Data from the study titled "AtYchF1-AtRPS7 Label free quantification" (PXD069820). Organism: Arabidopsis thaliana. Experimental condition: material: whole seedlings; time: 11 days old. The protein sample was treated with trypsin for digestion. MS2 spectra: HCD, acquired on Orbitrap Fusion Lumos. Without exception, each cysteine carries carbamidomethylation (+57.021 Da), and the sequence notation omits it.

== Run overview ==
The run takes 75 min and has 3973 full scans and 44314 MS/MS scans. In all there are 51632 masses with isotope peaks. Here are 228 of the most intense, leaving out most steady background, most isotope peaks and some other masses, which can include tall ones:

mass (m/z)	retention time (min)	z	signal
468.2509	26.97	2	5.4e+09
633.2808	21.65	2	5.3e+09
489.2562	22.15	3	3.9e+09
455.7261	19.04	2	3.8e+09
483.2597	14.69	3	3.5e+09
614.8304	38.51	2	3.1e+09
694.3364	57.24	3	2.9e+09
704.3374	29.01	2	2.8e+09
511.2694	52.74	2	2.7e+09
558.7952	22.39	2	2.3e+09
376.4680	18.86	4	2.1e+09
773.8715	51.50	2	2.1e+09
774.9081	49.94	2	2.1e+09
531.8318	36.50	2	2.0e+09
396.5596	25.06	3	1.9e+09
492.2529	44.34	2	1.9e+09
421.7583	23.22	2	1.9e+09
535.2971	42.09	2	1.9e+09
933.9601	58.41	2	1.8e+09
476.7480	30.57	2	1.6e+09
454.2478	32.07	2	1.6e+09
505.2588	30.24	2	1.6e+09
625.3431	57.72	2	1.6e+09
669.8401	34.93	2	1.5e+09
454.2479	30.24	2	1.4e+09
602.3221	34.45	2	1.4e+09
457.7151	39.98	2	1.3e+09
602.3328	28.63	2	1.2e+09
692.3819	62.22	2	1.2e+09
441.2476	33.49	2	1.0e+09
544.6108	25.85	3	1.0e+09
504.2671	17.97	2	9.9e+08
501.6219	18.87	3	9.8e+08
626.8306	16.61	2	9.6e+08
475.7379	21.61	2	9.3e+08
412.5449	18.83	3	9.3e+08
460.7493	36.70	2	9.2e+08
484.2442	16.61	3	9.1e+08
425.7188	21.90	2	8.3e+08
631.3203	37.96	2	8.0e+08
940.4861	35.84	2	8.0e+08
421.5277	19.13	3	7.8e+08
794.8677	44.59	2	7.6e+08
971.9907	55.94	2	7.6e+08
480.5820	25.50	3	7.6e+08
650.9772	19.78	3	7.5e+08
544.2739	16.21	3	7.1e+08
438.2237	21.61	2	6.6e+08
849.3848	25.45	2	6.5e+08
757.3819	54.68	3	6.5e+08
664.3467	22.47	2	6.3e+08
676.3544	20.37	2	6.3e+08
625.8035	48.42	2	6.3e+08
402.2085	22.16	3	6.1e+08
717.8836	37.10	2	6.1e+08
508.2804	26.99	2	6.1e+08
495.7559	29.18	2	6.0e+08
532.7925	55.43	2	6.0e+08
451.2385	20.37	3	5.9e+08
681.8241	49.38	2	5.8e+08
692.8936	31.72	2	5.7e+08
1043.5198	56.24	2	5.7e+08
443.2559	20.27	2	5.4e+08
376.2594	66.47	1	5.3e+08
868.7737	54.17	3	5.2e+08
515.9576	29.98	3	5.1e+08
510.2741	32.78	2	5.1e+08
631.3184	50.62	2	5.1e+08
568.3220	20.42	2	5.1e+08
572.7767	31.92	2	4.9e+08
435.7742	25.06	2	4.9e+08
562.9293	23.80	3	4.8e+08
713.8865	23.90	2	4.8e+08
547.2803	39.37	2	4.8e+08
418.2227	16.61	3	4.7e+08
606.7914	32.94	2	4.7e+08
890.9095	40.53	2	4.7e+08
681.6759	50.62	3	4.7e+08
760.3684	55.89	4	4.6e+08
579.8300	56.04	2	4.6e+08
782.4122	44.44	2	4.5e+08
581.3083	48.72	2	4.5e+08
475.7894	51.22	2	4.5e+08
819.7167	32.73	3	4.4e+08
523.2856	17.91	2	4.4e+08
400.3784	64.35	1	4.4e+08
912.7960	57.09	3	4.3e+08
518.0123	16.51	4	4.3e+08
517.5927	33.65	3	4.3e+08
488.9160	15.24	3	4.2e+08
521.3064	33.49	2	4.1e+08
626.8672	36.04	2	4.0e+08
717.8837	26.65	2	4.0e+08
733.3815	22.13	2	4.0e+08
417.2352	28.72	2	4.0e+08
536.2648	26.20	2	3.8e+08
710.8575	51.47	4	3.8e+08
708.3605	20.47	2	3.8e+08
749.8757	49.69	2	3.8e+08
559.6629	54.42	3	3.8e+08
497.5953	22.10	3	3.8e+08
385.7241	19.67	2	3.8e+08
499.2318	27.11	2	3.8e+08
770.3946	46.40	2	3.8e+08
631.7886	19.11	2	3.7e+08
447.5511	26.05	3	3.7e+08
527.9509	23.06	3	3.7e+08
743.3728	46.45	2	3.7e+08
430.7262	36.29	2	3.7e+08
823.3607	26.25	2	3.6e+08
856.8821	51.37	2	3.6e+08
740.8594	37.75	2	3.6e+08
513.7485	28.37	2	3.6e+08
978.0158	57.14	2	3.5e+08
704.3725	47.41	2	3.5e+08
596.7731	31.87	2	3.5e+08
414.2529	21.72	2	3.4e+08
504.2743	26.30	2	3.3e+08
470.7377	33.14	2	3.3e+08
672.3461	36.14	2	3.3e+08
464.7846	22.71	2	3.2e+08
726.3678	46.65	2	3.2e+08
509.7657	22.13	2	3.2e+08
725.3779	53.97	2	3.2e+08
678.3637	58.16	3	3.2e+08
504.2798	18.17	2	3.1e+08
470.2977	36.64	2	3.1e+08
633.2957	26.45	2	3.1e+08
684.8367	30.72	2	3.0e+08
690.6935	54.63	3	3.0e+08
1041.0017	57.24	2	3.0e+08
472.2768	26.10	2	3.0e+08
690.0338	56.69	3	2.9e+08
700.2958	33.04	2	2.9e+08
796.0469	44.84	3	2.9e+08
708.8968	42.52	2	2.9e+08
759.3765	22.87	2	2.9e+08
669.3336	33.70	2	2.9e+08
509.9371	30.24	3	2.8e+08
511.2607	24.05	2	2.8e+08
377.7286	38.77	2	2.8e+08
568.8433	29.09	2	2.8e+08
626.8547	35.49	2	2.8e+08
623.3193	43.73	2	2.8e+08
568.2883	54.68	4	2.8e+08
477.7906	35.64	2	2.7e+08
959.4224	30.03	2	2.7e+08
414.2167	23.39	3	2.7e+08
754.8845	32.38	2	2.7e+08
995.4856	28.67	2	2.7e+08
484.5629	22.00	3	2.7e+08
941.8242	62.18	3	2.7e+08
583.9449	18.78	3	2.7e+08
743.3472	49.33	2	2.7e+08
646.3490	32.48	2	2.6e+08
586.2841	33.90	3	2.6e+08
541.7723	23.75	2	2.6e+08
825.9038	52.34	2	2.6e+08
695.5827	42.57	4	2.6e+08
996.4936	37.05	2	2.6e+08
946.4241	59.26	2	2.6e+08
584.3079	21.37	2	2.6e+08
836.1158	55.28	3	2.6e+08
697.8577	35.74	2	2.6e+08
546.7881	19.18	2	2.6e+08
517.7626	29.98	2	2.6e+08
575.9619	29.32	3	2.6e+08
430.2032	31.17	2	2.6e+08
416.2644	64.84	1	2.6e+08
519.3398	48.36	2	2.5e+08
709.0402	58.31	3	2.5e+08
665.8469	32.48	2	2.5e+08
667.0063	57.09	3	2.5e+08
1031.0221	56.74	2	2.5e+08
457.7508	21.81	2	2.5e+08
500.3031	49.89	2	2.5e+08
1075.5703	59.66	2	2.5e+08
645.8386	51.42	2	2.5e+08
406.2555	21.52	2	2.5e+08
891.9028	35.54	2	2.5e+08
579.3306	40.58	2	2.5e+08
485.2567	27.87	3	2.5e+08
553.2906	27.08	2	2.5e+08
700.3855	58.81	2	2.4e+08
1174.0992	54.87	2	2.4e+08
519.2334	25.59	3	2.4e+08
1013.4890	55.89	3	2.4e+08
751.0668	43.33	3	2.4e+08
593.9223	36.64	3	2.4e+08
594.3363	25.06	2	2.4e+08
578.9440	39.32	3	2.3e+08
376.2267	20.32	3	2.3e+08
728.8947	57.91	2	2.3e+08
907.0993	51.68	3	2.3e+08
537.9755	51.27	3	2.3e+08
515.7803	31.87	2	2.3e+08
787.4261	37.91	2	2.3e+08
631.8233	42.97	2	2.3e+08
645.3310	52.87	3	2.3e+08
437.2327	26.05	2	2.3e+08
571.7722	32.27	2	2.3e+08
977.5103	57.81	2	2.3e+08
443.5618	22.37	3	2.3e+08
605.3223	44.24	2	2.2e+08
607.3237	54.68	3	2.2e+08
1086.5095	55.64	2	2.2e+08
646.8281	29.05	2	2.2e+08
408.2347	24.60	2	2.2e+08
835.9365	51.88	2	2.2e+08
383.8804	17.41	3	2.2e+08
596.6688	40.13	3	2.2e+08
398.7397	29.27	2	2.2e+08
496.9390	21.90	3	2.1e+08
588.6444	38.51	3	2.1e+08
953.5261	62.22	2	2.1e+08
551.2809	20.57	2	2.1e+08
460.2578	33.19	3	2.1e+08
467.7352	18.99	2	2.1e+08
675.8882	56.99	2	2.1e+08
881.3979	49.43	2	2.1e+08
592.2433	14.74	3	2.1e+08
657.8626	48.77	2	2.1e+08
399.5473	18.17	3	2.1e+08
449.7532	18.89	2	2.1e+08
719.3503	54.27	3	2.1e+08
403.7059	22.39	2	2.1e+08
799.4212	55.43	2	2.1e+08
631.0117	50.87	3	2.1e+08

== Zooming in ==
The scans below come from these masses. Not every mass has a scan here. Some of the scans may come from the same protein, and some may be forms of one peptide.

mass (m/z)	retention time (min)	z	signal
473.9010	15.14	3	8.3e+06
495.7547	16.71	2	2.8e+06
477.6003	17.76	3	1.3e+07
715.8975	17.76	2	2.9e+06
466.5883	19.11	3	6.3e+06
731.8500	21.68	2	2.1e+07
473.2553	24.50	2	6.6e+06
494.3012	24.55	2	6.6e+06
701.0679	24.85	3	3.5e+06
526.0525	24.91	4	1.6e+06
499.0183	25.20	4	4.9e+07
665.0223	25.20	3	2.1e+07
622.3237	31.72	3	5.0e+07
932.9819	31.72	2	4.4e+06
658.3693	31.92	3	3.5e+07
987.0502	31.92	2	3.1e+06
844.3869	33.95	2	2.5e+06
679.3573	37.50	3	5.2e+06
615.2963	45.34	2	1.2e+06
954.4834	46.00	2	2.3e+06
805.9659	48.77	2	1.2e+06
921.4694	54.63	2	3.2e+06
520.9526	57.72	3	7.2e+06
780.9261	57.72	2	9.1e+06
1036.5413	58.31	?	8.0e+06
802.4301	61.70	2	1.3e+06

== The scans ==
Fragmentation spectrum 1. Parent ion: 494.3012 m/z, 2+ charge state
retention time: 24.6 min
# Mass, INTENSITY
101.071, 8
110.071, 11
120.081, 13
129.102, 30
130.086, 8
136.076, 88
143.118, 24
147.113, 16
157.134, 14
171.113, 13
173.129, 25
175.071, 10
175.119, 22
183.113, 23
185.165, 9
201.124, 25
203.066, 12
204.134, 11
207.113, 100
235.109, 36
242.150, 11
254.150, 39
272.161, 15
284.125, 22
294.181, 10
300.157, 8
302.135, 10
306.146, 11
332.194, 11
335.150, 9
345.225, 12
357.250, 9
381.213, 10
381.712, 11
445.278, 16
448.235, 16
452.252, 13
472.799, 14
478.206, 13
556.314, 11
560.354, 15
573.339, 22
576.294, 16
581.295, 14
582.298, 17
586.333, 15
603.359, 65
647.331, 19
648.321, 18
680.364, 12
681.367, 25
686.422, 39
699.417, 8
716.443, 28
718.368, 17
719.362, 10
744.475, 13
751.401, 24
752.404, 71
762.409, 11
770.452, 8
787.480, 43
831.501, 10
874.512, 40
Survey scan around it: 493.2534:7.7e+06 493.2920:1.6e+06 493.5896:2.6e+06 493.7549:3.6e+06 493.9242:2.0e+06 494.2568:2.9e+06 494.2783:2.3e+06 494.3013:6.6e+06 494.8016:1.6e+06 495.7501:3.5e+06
Top hit: LSAISK[Carbamyl]GLR [0.90]
From: Large ribosomal subunit protein eL28z (RPL28A, O82204) (or a close relative)
Peak labels: 173.129 -> a2, 175.119 -> y1, 183.113 -> b2-H2O, 201.124 -> b2, 254.150 -> b3-H2O, 272.161 -> b3, 345.225 -> y3, 586.333 -> y5-NH3, 603.359 -> y5, 699.417 -> y6-NH3, 716.443 -> y6, 770.452 -> y7-NH3, 787.480 -> y7, 874.512 -> y8

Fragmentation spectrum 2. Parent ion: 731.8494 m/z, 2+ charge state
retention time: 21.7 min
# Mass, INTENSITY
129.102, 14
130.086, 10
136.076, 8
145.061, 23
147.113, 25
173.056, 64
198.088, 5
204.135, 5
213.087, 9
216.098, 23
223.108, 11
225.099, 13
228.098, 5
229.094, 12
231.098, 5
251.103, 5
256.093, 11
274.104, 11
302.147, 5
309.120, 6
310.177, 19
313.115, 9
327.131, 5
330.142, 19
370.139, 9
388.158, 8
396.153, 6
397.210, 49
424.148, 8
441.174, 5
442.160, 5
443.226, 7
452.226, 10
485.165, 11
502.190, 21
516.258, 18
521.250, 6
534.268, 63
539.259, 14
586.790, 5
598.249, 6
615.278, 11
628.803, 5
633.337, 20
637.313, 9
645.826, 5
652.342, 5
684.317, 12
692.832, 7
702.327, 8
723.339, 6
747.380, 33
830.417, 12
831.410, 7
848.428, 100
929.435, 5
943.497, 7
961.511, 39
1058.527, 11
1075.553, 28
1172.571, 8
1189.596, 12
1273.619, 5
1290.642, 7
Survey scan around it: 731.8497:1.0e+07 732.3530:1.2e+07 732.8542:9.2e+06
Top hit: [Carbamyl]-ETNNLTNVHSYK [0.90]
From: Large ribosomal subunit protein eL28z (RPL28A, O82204)
Peak labels: 129.102 -> y1-H2O, 130.086 -> y1-NH3, 136.076 -> Imm-Y, 145.061 -> a1, 147.113 -> y1, 173.056 -> b1, 198.088 -> internal-TN-H2O, 216.098 -> internal-TN, 223.108 -> internal-SY-CO, 225.099 -> internal-HS, 229.094 -> internal-NN, 251.103 -> internal-SY, 256.093 -> b2-H2O, 274.104 -> b2, 310.177 -> y2, 330.142 -> internal-TNN, 370.139 -> b3-H2O, 397.210 -> y3, 443.226 -> internal-TNNL, 452.226 -> internal-TNVH, 485.165 -> b4-NH3, 502.190 -> b4, 516.258 -> y4-H2O, 534.268 -> y4, 586.790 -> y10-NH3(2+), 598.249 -> b5-NH3, 615.278 -> b5, 633.337 -> y5, 637.313 -> y11-NH3(2+), 645.826 -> y11(2+), 723.339 -> prec-NH3(2+), 747.380 -> y6, 830.417 -> y7-H2O, 848.428 -> y7, 929.435 -> b8, 943.497 -> y8-H2O, 961.511 -> y8, 1058.527 -> y9-NH3, 1075.553 -> y9, 1172.571 -> y10-NH3, 1189.596 -> y10, 1273.619 -> y11-NH3, 1290.642 -> y11

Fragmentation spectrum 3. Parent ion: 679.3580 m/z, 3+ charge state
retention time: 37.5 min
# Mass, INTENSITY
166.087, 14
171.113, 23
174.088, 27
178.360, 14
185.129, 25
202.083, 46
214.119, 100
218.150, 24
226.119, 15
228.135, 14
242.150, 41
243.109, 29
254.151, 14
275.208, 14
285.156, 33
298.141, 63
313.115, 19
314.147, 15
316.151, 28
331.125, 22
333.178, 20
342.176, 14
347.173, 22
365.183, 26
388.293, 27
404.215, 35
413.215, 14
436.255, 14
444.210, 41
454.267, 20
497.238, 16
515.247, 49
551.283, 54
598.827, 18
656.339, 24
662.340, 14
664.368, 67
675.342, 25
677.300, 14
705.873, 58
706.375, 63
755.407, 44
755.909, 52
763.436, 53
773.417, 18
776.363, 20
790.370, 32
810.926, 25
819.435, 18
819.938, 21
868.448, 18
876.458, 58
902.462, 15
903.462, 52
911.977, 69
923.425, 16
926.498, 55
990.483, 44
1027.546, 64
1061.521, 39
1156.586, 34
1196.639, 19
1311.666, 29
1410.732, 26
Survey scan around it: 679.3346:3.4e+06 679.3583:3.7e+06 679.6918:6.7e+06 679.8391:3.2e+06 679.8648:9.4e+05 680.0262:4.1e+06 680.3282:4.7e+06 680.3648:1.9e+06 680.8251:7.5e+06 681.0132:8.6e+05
Top hit: [Carbamyl]-AVANQVVDNYYRPDLKK [0.65]
From: Large ribosomal subunit protein eL28z (RPL28A, O82204), if the peptide is right
Peak labels: 214.119 -> b2, 275.208 -> y2, 285.156 -> b3, 314.147 -> internal-ANQ, 342.176 -> internal-NQV, 388.293 -> y3, 413.215 -> internal-VANQ, 454.267 -> internal-PDLK, 598.827 -> y9(2+), 656.339 -> y10(2+), 705.873 -> y11(2+), 706.375 -> y11(2+) 13C, 755.407 -> y12(2+), 755.909 -> y12(2+) 13C, 810.926 -> y13-NH3(2+), 819.435 -> y13(2+), 819.938 -> y13(2+) 13C, 876.458 -> y14(2+), 903.462 -> y15-NH3(2+), 911.977 -> y15(2+), 1196.639 -> y9, 1311.666 -> y10, 1410.732 -> y11

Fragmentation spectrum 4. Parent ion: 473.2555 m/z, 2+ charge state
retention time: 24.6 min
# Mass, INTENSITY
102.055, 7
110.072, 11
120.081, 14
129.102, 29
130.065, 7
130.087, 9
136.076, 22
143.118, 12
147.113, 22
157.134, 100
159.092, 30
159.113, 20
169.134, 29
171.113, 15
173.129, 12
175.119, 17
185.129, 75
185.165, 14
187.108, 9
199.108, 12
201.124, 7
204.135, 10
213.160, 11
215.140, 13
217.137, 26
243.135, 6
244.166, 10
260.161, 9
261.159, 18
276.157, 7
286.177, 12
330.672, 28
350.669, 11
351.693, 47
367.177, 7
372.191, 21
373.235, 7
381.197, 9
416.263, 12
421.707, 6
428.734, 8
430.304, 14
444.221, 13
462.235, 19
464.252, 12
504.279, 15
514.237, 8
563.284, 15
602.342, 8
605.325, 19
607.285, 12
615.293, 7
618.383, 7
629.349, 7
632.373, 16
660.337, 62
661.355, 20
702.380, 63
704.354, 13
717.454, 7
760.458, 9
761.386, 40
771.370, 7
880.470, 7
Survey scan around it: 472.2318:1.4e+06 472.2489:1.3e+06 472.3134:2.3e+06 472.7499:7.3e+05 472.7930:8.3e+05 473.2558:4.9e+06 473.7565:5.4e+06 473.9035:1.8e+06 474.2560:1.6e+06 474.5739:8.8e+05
Top hit: ALTPTWEK [0.99]
From: Protein disulfide-isomerase 2-3 (PDIL2-3, O48773)
Peak labels: 102.055 -> Imm-E, 129.102 -> y1-H2O, 130.087 -> y1-NH3, 147.113 -> y1, 157.134 -> a2, 159.092 -> Imm-W, 171.113 -> internal-TP-CO, 185.129 -> b2, 199.108 -> internal-TP, 215.140 -> internal-LT, 276.157 -> y2, 286.177 -> b3, 330.672 -> y5(2+), 372.191 -> y6-H2O(2+), 381.197 -> y6(2+), 428.734 -> y7-H2O(2+), 444.221 -> y3-H2O, 462.235 -> y3, 464.252 -> prec-H2O(2+), 563.284 -> y4, 660.337 -> y5, 761.386 -> y6

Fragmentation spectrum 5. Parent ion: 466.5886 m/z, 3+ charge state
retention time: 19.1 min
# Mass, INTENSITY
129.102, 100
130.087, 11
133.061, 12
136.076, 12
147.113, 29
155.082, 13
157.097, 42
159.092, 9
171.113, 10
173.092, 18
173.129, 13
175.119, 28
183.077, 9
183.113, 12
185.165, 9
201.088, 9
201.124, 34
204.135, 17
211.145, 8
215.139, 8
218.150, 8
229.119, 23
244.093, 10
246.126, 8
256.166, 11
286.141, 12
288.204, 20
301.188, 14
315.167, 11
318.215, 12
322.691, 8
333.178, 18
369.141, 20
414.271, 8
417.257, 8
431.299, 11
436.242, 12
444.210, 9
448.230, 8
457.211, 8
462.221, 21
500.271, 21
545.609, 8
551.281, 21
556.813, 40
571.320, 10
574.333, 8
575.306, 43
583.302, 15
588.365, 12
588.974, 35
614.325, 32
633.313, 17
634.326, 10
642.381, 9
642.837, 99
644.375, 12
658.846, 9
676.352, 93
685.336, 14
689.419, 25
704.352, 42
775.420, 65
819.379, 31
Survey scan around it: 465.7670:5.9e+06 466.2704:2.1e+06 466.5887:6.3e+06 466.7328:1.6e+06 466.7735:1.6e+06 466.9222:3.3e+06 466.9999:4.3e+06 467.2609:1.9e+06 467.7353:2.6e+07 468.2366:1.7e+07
Top hit: LGDLQSGRPGEIR [0.99]
From: Peroxidase 17 (PER17, Q9SJZ2)
Peak labels: 171.113 -> b2, 175.119 -> y1, 286.141 -> b3, 288.204 -> y2, 436.242 -> y8(2+), 444.210 -> internal-DLQS, 500.271 -> y9(2+), 556.813 -> y10(2+), 571.320 -> y5, 634.326 -> y12-NH3(2+), 642.837 -> y12(2+)
Likely also present: GVVTLEEGK (2+), giving 147.113 -> y1, 157.097 -> b2, 204.135 -> y2, 256.166 -> b3, 333.178 -> y3, 462.221 -> y4, 575.306 -> y5, 676.352 -> y6, 775.420 -> y7

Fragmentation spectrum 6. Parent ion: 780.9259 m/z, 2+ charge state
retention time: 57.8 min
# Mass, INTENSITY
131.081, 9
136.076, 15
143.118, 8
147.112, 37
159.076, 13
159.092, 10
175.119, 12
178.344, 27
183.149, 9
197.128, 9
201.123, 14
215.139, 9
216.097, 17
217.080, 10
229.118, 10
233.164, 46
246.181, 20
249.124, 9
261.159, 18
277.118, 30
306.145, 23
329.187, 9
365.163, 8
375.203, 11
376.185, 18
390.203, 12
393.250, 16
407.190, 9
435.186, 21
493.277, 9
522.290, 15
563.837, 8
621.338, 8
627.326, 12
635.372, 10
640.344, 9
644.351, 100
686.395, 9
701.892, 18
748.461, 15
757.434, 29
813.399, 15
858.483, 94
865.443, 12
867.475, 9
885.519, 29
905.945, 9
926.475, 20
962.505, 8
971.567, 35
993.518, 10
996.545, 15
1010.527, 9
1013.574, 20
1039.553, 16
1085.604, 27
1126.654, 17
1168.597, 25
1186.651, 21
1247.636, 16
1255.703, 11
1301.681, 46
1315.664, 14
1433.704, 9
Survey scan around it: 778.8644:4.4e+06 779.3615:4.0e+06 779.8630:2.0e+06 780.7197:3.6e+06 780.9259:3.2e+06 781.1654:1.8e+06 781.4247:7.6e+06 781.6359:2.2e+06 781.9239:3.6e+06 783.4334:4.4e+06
Top hit: SAFELQHLLEFVK [0.99]
From: Protein disulfide-isomerase 2-3 (PDIL2-3, O48773)
Peak labels: 131.081 -> a2, 147.112 -> y1, 159.076 -> b2, 246.181 -> y2, 306.145 -> b3, 390.203 -> internal-FEL, 393.250 -> y3, 407.190 -> a4, 435.186 -> b4, 493.277 -> internal-HLLE, 522.290 -> y4, 563.837 -> y9(2+), 635.372 -> y5, 701.892 -> y11(2+), 748.461 -> y6, 813.399 -> b7, 885.519 -> y7, 926.475 -> b8, 996.545 -> y8-NH3, 1013.574 -> y8, 1039.553 -> b9, 1126.654 -> y9, 1168.597 -> b10, 1255.703 -> y10, 1315.664 -> b11
Likely also present: FLDTNLTIPFAGPR (2+), giving 175.119 -> y1, 261.159 -> b2, 376.185 -> b3, 644.351 -> y6, 757.434 -> y7, 858.483 -> y8, 971.567 -> y9, 1085.604 -> y10, 1186.651 -> y11, 1301.681 -> y12

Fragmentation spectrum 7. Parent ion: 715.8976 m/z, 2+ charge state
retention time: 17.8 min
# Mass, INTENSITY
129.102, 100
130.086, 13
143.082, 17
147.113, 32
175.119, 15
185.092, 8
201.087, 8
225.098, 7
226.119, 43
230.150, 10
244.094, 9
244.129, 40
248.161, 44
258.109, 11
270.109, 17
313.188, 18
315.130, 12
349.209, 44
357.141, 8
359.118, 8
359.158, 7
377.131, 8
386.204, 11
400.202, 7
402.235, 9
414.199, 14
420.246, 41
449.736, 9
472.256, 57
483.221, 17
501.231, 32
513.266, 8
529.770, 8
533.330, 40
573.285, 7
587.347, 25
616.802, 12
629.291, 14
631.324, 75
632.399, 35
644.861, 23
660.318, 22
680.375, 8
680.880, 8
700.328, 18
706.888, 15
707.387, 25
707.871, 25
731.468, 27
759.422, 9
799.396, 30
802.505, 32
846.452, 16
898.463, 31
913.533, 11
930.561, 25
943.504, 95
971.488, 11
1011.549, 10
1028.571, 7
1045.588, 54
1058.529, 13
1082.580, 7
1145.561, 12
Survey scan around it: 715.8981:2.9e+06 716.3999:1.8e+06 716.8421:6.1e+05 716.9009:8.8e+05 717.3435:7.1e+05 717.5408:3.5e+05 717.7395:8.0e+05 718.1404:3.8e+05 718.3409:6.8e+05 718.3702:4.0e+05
Top hit: AADKDQAVVLATTK [0.99]
From: Large ribosomal subunit protein eL28z (RPL28A, O82204)
Peak labels: 129.102 -> y1-H2O, 130.086 -> y1-NH3, 143.082 -> b2, 147.113 -> y1, 230.150 -> y2-H2O, 244.094 -> internal-DQ, 244.129 -> internal-DK, 248.161 -> y2, 258.109 -> b3, 315.130 -> internal-DQA, 349.209 -> y3, 359.158 -> internal-DKD, 386.204 -> b4, 400.202 -> b8(2+), 402.235 -> y4-H2O, 414.199 -> internal-DQAV, 420.246 -> y4, 449.736 -> b9(2+), 483.221 -> b5-H2O, 501.231 -> b5, 533.330 -> y5, 587.347 -> y11(2+), 629.291 -> b6, 632.399 -> y6, 644.861 -> y12(2+), 680.375 -> y13(2+), 680.880 -> y13(2+) 13C, 700.328 -> b7, 706.888 -> prec-H2O(2+), 707.387 -> prec-NH3(2+), 731.468 -> y7, 799.396 -> b8, 802.505 -> y8, 898.463 -> b9, 913.533 -> y9-NH3, 930.561 -> y9, 1011.549 -> b10, 1028.571 -> y10-NH3, 1045.588 -> y10, 1082.580 -> b11

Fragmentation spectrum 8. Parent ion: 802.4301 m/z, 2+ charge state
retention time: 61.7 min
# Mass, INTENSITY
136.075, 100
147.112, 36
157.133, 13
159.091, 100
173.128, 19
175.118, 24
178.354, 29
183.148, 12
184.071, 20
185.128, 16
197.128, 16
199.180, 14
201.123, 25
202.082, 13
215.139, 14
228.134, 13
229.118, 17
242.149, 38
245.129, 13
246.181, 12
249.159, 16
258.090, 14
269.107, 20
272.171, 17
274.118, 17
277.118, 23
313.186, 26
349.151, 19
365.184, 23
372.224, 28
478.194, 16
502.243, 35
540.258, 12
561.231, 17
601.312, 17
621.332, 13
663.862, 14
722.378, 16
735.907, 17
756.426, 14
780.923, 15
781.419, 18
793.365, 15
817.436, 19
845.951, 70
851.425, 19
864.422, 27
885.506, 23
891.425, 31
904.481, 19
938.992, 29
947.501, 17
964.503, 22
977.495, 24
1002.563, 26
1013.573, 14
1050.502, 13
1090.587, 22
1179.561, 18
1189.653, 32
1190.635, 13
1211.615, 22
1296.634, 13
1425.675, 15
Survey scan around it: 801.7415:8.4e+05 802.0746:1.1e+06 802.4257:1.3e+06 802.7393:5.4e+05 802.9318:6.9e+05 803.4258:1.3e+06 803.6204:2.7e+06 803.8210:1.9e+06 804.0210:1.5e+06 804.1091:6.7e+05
Top hit: [Carbamyl]-SAFELQHLLEFVK [0.40]
From: Protein disulfide-isomerase 2-3 (PDIL2-3, O48773), if the peptide is right
Peak labels: 147.112 -> y1, 184.071 -> b2-H2O, 202.082 -> b2, 246.181 -> y2, 349.151 -> b3, 478.194 -> b4, 885.506 -> y7, 1013.573 -> y8, 1211.615 -> b10

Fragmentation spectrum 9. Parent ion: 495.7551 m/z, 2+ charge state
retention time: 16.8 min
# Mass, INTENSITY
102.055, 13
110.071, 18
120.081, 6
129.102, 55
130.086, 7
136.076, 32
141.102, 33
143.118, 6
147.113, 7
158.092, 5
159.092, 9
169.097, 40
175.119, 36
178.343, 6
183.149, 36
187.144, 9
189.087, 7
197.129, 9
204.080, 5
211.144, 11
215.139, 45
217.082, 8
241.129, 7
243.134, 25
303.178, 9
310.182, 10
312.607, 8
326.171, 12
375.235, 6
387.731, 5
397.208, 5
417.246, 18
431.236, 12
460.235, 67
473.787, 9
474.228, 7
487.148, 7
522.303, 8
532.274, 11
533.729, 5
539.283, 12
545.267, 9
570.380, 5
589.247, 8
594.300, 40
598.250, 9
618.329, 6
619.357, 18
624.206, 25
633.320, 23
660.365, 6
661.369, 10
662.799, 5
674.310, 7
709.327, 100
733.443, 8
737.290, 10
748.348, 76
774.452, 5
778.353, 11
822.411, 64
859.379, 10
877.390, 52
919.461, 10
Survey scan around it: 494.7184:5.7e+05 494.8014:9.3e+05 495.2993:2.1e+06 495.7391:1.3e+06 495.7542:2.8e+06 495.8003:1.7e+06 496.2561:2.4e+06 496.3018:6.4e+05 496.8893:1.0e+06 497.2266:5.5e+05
Top hit: APIDYQGAR [0.99]
From: Protein disulfide-isomerase 2-3 (PDIL2-3, O48773)
Peak labels: 136.076 -> Imm-Y, 141.102 -> a2, 158.092 -> y1-NH3, 169.097 -> b2, 175.119 -> y1, 303.178 -> y3, 326.171 -> internal-PID, 397.208 -> b4, 431.236 -> y4, 460.235 -> y8(2+), 594.300 -> y5, 674.310 -> internal-PIDYQG, 709.327 -> y6, 822.411 -> y7, 919.461 -> y8

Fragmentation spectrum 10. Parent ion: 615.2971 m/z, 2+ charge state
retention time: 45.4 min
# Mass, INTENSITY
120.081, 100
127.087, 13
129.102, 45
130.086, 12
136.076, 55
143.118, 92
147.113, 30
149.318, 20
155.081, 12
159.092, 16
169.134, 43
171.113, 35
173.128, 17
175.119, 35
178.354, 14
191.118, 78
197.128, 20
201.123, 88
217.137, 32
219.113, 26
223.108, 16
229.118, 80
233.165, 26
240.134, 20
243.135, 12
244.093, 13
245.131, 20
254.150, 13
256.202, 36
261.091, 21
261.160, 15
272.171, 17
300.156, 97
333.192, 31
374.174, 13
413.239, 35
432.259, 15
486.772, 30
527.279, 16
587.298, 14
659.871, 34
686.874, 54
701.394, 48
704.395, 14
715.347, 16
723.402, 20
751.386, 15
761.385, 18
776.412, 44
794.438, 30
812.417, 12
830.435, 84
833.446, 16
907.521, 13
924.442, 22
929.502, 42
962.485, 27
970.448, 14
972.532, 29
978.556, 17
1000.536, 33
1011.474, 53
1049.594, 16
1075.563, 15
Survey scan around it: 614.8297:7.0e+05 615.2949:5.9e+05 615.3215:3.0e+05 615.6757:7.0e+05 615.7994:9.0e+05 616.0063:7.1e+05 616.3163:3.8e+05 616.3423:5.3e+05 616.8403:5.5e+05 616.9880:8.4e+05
Top hit: AFSYDDVVWK [0.99]
From: Octanoyltransferase LIP2, mitochondrial (LIP2, Q9SXP7)
Peak labels: 120.081 -> Imm-F, 129.102 -> y1-H2O, 130.086 -> y1-NH3, 136.076 -> Imm-Y, 147.113 -> y1, 159.092 -> Imm-W, 191.118 -> a2, 219.113 -> b2, 333.192 -> y2, 432.259 -> y3, 761.385 -> y6, 924.442 -> y7, 1011.474 -> y8

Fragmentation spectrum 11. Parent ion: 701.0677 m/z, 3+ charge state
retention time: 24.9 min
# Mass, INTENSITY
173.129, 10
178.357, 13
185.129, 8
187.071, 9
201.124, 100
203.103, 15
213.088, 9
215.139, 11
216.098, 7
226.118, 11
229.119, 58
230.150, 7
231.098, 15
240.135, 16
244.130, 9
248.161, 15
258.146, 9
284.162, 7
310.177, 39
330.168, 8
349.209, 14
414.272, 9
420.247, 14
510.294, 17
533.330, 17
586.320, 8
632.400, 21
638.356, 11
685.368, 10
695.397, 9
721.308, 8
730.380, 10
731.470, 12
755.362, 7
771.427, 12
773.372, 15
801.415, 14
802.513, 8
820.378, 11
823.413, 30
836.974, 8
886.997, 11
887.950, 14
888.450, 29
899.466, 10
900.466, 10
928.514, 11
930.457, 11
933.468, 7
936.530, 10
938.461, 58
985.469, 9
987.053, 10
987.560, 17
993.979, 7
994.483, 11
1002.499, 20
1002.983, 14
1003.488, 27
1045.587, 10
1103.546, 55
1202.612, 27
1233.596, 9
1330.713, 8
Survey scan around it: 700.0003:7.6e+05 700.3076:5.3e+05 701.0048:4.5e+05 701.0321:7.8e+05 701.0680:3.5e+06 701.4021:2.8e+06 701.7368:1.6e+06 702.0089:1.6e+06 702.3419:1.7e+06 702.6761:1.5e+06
Compared with scan 7, this peptide measures about 670.40 Da heavier. Shared peaks include scan 7's y2, y3, y4, y5, y6, y7, y8 and y10. Shifted by that mass: that scan's b3 to 928.514 (b9 here).
Top hit: KTVTIQAADKDQAVVLATTK [0.99]
From: Large ribosomal subunit protein eL28z (RPL28A, O82204)
Peak labels: 230.150 -> b2, 248.161 -> y2, 349.209 -> y3, 420.247 -> y4, 533.330 -> y5, 586.320 -> b11(2+), 632.400 -> y6, 695.397 -> prec-NH3(3+), 731.470 -> y7, 802.513 -> y8, 886.997 -> y17(2+), 928.514 -> b9, 936.530 -> y18(2+), 987.053 -> y19(2+), 987.560 -> y19(2+) 13C, 1045.587 -> y10
Likely also present: VETEGEEKVTNSYQSIYK (3+), giving 229.119 -> b2, 310.177 -> y2, 330.168 -> b3, 510.294 -> y4, 638.356 -> y5, 801.415 -> y6, 888.450 -> y7, 1002.499 -> y8, 1103.546 -> y9, 1202.612 -> y10, 1330.713 -> y11

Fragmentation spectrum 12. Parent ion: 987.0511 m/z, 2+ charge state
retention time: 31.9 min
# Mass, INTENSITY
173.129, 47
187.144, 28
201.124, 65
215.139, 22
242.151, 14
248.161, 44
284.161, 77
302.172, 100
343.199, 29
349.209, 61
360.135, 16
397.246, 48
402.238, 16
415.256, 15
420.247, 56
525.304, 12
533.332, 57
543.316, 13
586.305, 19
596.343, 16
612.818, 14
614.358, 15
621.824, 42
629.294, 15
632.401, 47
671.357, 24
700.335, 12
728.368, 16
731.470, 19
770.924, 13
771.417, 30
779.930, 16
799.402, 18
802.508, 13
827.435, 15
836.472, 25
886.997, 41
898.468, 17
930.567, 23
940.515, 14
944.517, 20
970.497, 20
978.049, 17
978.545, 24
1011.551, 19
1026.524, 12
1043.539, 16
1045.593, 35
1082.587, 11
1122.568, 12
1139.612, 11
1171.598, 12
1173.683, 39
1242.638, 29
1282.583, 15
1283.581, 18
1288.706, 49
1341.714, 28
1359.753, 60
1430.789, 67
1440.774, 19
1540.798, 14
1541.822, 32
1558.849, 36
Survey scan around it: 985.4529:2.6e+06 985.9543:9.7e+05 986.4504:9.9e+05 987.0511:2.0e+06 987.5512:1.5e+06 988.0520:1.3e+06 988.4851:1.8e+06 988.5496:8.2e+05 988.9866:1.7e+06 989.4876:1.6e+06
Against scan 11, this peptide measures about 128.09 Da lighter. Shared peaks include that scan's y3, y4, y5, y6, y7, y8, y10 and y17(2+).
Top hit: TVTIQAADKDQAVVLATTK [0.99]
From: Large ribosomal subunit protein eL28z (RPL28A, O82204)
Peak labels: 173.129 -> a2, 187.144 -> internal-TI-CO, 201.124 -> b2, 215.139 -> internal-TI, 242.151 -> internal-IQ, 248.161 -> y2, 284.161 -> b3-H2O, 302.172 -> b3, 343.199 -> internal-TIQ, 349.209 -> y3, 397.246 -> b4-H2O, 402.238 -> y4-H2O, 415.256 -> b4, 420.247 -> y4, 525.304 -> b5-H2O, 533.332 -> y5, 543.316 -> b5, 586.305 -> b11(2+), 596.343 -> b6-H2O, 612.818 -> b12-H2O(2+), 614.358 -> b6, 621.824 -> b12(2+), 632.401 -> y6, 671.357 -> b13(2+), 731.470 -> y7, 770.924 -> y15-H2O(2+), 771.417 -> y15-NH3(2+), 779.930 -> y15(2+), 802.508 -> y8, 836.472 -> y16(2+), 886.997 -> y17(2+), 930.567 -> y9, 978.049 -> prec-H2O(2+), 978.545 -> prec-NH3(2+), 1026.524 -> b10-NH3, 1043.539 -> b10, 1045.593 -> y10, 1171.598 -> b11, 1173.683 -> y11, 1242.638 -> b12, 1288.706 -> y12, 1341.714 -> b13, 1359.753 -> y13, 1430.789 -> y14, 1440.774 -> b14, 1541.822 -> y15-NH3, 1558.849 -> y15

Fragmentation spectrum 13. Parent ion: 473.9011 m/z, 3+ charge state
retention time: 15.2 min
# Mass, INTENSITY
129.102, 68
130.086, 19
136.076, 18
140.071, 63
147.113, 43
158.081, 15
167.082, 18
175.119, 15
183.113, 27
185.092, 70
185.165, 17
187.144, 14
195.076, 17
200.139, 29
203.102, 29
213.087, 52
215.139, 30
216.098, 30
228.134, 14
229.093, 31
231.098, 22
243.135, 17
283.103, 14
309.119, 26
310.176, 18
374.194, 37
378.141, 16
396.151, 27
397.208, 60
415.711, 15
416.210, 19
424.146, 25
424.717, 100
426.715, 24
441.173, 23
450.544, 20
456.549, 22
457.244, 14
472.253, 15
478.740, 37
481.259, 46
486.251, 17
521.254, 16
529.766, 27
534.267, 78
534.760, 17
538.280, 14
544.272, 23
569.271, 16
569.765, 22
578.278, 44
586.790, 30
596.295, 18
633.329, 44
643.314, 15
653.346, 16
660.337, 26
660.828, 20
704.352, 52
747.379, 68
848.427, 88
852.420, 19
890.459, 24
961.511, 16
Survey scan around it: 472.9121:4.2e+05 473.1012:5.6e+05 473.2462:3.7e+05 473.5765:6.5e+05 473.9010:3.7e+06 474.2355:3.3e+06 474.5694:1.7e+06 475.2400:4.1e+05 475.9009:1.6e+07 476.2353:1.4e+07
Relative to scan 2, this peptide measures about 43.00 Da lighter. The peaks in common include that scan's y1, y2, y3, y4, y5, y6, y7 and y8. Moved by the same mass: scan 2's b2 to 231.098.
Top hit: ETNNLTNVHSYK [0.99]
From: Large ribosomal subunit protein eL28z (RPL28A, O82204)
Peak labels: 129.102 -> y1-H2O, 130.086 -> y1-NH3, 136.076 -> Imm-Y, 147.113 -> y1, 187.144 -> internal-LT-CO, 200.139 -> internal-NL-CO, 203.102 -> a2, 213.087 -> b2-H2O, 215.139 -> internal-LT, 216.098 -> internal-TN, 228.134 -> internal-NL, 229.093 -> internal-NN, 231.098 -> b2, 310.176 -> y2, 374.194 -> y6(2+), 397.208 -> y3, 415.711 -> y7-H2O(2+), 424.717 -> y7(2+), 441.173 -> b4-H2O, 472.253 -> y8-H2O(2+), 481.259 -> y8(2+), 529.766 -> y9-NH3(2+), 534.267 -> y4, 538.280 -> y9(2+), 586.790 -> y10-NH3(2+), 633.329 -> y5, 747.379 -> y6, 848.427 -> y7, 961.511 -> y8

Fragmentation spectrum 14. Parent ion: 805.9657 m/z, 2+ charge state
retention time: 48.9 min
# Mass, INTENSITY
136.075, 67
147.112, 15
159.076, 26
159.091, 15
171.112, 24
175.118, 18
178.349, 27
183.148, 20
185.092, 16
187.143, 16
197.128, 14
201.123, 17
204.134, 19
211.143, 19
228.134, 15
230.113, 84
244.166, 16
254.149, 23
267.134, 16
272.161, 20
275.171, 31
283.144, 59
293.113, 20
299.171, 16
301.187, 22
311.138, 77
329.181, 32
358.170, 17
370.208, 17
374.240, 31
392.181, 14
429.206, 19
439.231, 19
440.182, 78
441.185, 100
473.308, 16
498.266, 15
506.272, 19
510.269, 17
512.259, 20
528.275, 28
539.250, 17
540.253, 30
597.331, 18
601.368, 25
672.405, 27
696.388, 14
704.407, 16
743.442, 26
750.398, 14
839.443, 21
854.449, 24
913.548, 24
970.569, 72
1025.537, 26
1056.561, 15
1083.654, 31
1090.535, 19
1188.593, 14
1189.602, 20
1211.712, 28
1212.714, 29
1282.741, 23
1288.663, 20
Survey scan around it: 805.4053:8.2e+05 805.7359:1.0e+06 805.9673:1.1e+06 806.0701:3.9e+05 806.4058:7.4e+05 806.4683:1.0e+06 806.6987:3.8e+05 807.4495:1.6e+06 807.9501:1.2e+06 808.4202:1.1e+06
Top hit: SAAVAGALGGLAAGAVVAGK [0.99]
From: Mitochondrial import inner membrane translocase subunit TIM23-2 (TIM23-2, Q38820)
Peak labels: 147.112 -> y1, 159.076 -> b2, 204.134 -> y2, 228.134 -> internal-VAG, 230.113 -> b3, 275.171 -> y3, 299.171 -> internal-AVAG, 301.187 -> a4, 329.181 -> b4, 374.240 -> y4, 439.231 -> b6-H2O, 473.308 -> y5, 510.269 -> b7-H2O, 528.275 -> b7, 601.368 -> y7, 672.405 -> y8, 743.442 -> y9, 913.548 -> y11, 970.569 -> y12, 1083.654 -> y13, 1211.712 -> y15, 1212.714 -> y15 13C, 1282.741 -> y16

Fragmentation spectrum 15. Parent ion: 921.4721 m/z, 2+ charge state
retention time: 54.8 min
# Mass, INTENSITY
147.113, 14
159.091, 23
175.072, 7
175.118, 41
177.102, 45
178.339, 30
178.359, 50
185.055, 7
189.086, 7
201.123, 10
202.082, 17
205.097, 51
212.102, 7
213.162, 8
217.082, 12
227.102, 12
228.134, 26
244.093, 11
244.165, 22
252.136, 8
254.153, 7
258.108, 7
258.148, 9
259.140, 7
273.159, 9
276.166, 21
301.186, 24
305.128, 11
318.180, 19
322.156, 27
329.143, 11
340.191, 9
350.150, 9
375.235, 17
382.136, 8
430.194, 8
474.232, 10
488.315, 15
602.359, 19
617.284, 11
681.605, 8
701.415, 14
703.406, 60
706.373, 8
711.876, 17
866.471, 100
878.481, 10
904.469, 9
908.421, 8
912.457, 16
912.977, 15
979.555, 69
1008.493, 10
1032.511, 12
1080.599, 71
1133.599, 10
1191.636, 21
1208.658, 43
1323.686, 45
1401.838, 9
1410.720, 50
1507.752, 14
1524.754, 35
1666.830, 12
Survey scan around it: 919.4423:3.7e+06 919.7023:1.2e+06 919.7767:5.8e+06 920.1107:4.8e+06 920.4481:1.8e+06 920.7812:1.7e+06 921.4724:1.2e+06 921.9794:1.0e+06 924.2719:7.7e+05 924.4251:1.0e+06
Top hit: GFLNSDQTLYTNLVTR [0.99]
From: Peroxidase 17 (PER17, Q9SJZ2)
Peak labels: 175.118 -> y1, 177.102 -> a2, 201.123 -> internal-VT, 202.082 -> internal-NS, 205.097 -> b2, 228.134 -> internal-LN, 244.093 -> internal-DQ, 259.140 -> y2-NH3, 276.166 -> y2, 318.180 -> b3, 375.235 -> y3, 430.194 -> internal-LNSD, 488.315 -> y4, 602.359 -> y5, 703.406 -> y6, 866.471 -> y7, 912.457 -> prec-H2O(2+), 979.555 -> y8, 1080.599 -> y9, 1191.636 -> y10-NH3, 1208.658 -> y10, 1323.686 -> y11, 1410.720 -> y12, 1524.754 -> y13

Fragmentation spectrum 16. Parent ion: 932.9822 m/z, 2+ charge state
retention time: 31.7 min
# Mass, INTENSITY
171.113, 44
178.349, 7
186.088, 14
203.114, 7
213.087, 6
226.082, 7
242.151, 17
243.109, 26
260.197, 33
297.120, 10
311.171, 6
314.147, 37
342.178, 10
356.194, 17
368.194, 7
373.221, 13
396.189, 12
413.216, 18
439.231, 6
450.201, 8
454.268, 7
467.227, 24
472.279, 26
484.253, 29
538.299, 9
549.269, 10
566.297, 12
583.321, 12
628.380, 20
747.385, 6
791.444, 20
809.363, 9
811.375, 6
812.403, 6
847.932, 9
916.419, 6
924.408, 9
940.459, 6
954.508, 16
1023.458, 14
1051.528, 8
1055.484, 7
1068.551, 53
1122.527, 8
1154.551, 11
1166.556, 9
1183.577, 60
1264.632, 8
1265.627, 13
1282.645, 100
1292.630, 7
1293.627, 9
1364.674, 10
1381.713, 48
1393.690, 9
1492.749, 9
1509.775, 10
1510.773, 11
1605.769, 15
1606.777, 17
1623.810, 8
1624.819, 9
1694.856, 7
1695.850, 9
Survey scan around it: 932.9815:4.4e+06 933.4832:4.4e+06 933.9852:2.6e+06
Top hit: AVANQVVDNYYRPDLK [0.99]
From: Large ribosomal subunit protein eL28z (RPL28A, O82204)
Peak labels: 171.113 -> b2, 186.088 -> internal-AN, 213.087 -> internal-PD, 242.151 -> b3, 243.109 -> internal-NQ, 260.197 -> y2, 314.147 -> internal-ANQ, 342.178 -> internal-NQV, 356.194 -> b4, 413.216 -> internal-VANQ, 454.268 -> y4-H2O, 467.227 -> b5-NH3, 472.279 -> y4, 484.253 -> b5, 566.297 -> b6-NH3, 583.321 -> b6, 628.380 -> y5, 791.444 -> y6, 847.932 -> y14(2+), 954.508 -> y7, 1051.528 -> y8-NH3, 1068.551 -> y8, 1166.556 -> y9-NH3, 1183.577 -> y9, 1264.632 -> y10-H2O, 1265.627 -> y10-NH3, 1282.645 -> y10, 1381.713 -> y11, 1393.690 -> b12, 1492.749 -> y12-NH3, 1509.775 -> y12, 1510.773 -> y12 13C, 1605.769 -> b14, 1606.777 -> y13-NH3, 1623.810 -> y13, 1624.819 -> y13 13C, 1694.856 -> y14, 1695.850 -> y14 13C

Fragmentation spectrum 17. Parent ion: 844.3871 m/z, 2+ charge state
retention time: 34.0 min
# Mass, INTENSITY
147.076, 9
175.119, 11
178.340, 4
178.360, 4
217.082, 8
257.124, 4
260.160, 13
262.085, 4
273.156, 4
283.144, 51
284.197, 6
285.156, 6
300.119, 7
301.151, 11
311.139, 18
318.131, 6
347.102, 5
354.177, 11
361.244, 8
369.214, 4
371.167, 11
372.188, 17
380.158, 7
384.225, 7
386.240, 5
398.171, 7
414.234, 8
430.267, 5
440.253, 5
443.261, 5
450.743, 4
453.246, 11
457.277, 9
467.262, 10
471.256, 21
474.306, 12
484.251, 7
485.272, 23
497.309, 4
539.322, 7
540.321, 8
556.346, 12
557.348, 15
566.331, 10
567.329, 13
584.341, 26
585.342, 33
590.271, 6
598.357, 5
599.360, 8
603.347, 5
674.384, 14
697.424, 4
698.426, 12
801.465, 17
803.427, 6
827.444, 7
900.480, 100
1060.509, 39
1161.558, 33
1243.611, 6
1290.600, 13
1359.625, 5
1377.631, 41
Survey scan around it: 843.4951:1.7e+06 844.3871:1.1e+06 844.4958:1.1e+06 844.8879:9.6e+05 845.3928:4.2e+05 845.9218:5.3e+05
Top hit: FYSETCPEAESIVR [0.99]
From: Peroxidase 17 (PER17, Q9SJZ2)
Peak labels: 175.119 -> y1, 217.082 -> internal-SE, 262.085 -> internal-TC, 283.144 -> a2, 300.119 -> internal-SET-H2O, 311.139 -> b2, 318.131 -> internal-SET, 380.158 -> b3-H2O, 398.171 -> b3, 450.743 -> y8(2+), 457.277 -> y4-NH3, 474.306 -> y4, 603.347 -> y5, 674.384 -> y6, 803.427 -> y7, 900.480 -> y8, 1060.509 -> y9, 1161.558 -> y10, 1290.600 -> y11, 1359.625 -> y12-H2O, 1377.631 -> y12

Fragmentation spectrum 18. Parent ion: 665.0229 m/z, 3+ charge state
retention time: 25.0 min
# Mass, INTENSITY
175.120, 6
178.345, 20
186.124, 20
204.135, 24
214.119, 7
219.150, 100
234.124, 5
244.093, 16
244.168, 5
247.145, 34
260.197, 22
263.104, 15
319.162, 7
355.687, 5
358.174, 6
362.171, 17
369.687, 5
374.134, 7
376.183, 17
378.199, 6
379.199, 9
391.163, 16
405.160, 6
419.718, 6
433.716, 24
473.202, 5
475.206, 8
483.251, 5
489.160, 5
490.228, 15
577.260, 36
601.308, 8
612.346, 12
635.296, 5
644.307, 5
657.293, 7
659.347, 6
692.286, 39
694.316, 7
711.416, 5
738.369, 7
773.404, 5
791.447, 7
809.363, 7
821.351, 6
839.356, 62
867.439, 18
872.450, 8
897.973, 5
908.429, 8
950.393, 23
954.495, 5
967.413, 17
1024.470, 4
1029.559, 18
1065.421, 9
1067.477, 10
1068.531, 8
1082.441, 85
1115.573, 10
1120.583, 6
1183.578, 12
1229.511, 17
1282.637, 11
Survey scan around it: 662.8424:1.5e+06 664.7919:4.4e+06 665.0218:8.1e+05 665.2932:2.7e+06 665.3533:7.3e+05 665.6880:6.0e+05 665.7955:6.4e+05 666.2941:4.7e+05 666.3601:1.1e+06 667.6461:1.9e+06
Against scan 16, the neutral mass is about 128.10 Da heavier. Shared peaks include that scan's y2, y6, y7, y8, y9 and y10. Moved by the same mass: scan 16's b5 to 612.346 (b6 here), b6 to 711.416 (b7 here).
Top hit: KAVANQVVDNYYRPDLK [0.90]
From: Large ribosomal subunit protein eL28z (RPL28A, O82204)
Peak labels: 260.197 -> y2, 612.346 -> b6, 659.347 -> prec-NH3(3+), 711.416 -> b7, 791.447 -> y6, 867.439 -> b15(2+), 954.495 -> y7, 1068.531 -> y8, 1183.578 -> y9, 1282.637 -> y10

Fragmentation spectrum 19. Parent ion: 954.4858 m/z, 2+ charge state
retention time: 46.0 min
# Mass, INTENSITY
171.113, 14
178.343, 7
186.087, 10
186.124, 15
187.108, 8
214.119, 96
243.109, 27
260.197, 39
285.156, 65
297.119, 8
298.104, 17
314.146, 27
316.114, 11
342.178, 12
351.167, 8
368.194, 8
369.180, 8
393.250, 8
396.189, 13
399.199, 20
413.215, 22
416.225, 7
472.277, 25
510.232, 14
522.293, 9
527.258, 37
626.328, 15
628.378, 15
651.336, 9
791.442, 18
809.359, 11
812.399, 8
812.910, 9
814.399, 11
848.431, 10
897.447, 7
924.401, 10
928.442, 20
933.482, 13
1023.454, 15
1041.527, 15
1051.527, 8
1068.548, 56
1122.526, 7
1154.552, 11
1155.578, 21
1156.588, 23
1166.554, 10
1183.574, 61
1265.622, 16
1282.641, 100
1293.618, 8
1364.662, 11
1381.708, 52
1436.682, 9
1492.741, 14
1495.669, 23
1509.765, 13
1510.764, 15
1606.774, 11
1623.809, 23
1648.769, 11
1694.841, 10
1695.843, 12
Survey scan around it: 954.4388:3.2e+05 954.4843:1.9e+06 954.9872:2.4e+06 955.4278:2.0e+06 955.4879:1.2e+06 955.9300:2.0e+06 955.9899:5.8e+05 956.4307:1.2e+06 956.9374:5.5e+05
Against scan 16, this peptide measures about 43.01 Da heavier. Shared peaks include scan 16's y6, y8, y9, y10, y11, y12, y13 and y14. Moved by the same mass: scan 16's b2 to 214.119, b3 to 285.156, b4 to 399.199, b5 to 527.258, b6 to 626.328.
Top hit: [Carbamyl]-AVANQVVDNYYRPDLK [0.90]
From: Large ribosomal subunit protein eL28z (RPL28A, O82204)
Peak labels: 171.113 -> internal-VA, 186.087 -> internal-AN, 186.124 -> a2, 214.119 -> b2, 243.109 -> internal-NQ, 260.197 -> y2, 285.156 -> b3, 314.146 -> internal-ANQ, 342.178 -> internal-NQV, 399.199 -> b4, 413.215 -> internal-VANQ, 472.277 -> y4, 510.232 -> b5-NH3, 527.258 -> b5, 626.328 -> b6, 628.378 -> y5, 791.442 -> y6, 1051.527 -> y8-NH3, 1068.548 -> y8, 1166.554 -> y9-NH3, 1183.574 -> y9, 1265.622 -> y10-NH3, 1282.641 -> y10, 1381.708 -> y11, 1436.682 -> b12, 1492.741 -> y12-NH3, 1509.765 -> y12, 1510.764 -> y12 13C, 1606.774 -> y13-NH3, 1623.809 -> y13, 1648.769 -> b14, 1694.841 -> y14, 1695.843 -> y14 13C

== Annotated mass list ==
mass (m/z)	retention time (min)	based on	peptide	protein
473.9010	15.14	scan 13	ETNNLTNVHSYK	RPL28A
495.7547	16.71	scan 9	APIDYQGAR	PDIL2-3
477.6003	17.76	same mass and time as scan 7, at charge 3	AADKDQAVVLATTK	RPL28A
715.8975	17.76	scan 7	AADKDQAVVLATTK	RPL28A
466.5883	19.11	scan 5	LGDLQSGRPGEIR	PER17
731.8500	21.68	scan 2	[Carbamyl]-ETNNLTNVHSYK	RPL28A
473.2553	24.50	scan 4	ALTPTWEK	PDIL2-3
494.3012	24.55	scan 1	LSAISK[Carbamyl]GLR	RPL28A (or a close relative)
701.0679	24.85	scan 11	KTVTIQAADKDQAVVLATTK	RPL28A
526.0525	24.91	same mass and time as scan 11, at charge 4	KTVTIQAADKDQAVVLATTK	RPL28A
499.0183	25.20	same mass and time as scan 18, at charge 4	KAVANQVVDNYYRPDLK	RPL28A
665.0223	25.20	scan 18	KAVANQVVDNYYRPDLK	RPL28A
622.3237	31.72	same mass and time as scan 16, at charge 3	AVANQVVDNYYRPDLK	RPL28A
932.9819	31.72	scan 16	AVANQVVDNYYRPDLK	RPL28A
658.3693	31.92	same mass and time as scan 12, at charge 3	TVTIQAADKDQAVVLATTK	RPL28A
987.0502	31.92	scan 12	TVTIQAADKDQAVVLATTK	RPL28A
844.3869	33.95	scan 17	FYSETCPEAESIVR	PER17
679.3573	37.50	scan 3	[Carbamyl]-AVANQVVDNYYRPDLKK (uncertain)	RPL28A, if the peptide is right
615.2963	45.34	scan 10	AFSYDDVVWK	LIP2
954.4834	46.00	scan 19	[Carbamyl]-AVANQVVDNYYRPDLK	RPL28A
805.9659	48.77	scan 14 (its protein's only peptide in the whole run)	SAAVAGALGGLAAGAVVAGK	TIM23-2 (rests on one peptide)
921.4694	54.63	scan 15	GFLNSDQTLYTNLVTR	PER17
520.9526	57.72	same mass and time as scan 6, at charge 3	SAFELQHLLEFVK	PDIL2-3
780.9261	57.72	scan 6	SAFELQHLLEFVK	PDIL2-3
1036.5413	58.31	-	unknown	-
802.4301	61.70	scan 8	[Carbamyl]-SAFELQHLLEFVK (only a guess)	PDIL2-3, if the peptide is right

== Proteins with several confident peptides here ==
- Scans 1, 2, 7, 11, 12, 13, 16, 18 and 19: 7 peptides of Large ribosomal subunit protein eL28z (RPL28A, O82204). These scans cover residues 36-47, 55-74, 99-115 and 122-130 of its 143 residues. 1 of the peptides could also come from a close relative. Scan 3 may belong here too.
- Scans 4, 6 and 9: 3 peptides of Protein disulfide-isomerase 2-3 (PDIL2-3, O48773). These scans cover residues 65-72, 114-122 and 373-385 of its 440 residues. Scan 8 may belong here too.
- Scans 5, 15 and 17: 3 peptides of Peroxidase 17 (PER17, Q9SJZ2). These scans cover residues 27-40, 261-276 and 300-312 of its 329 residues.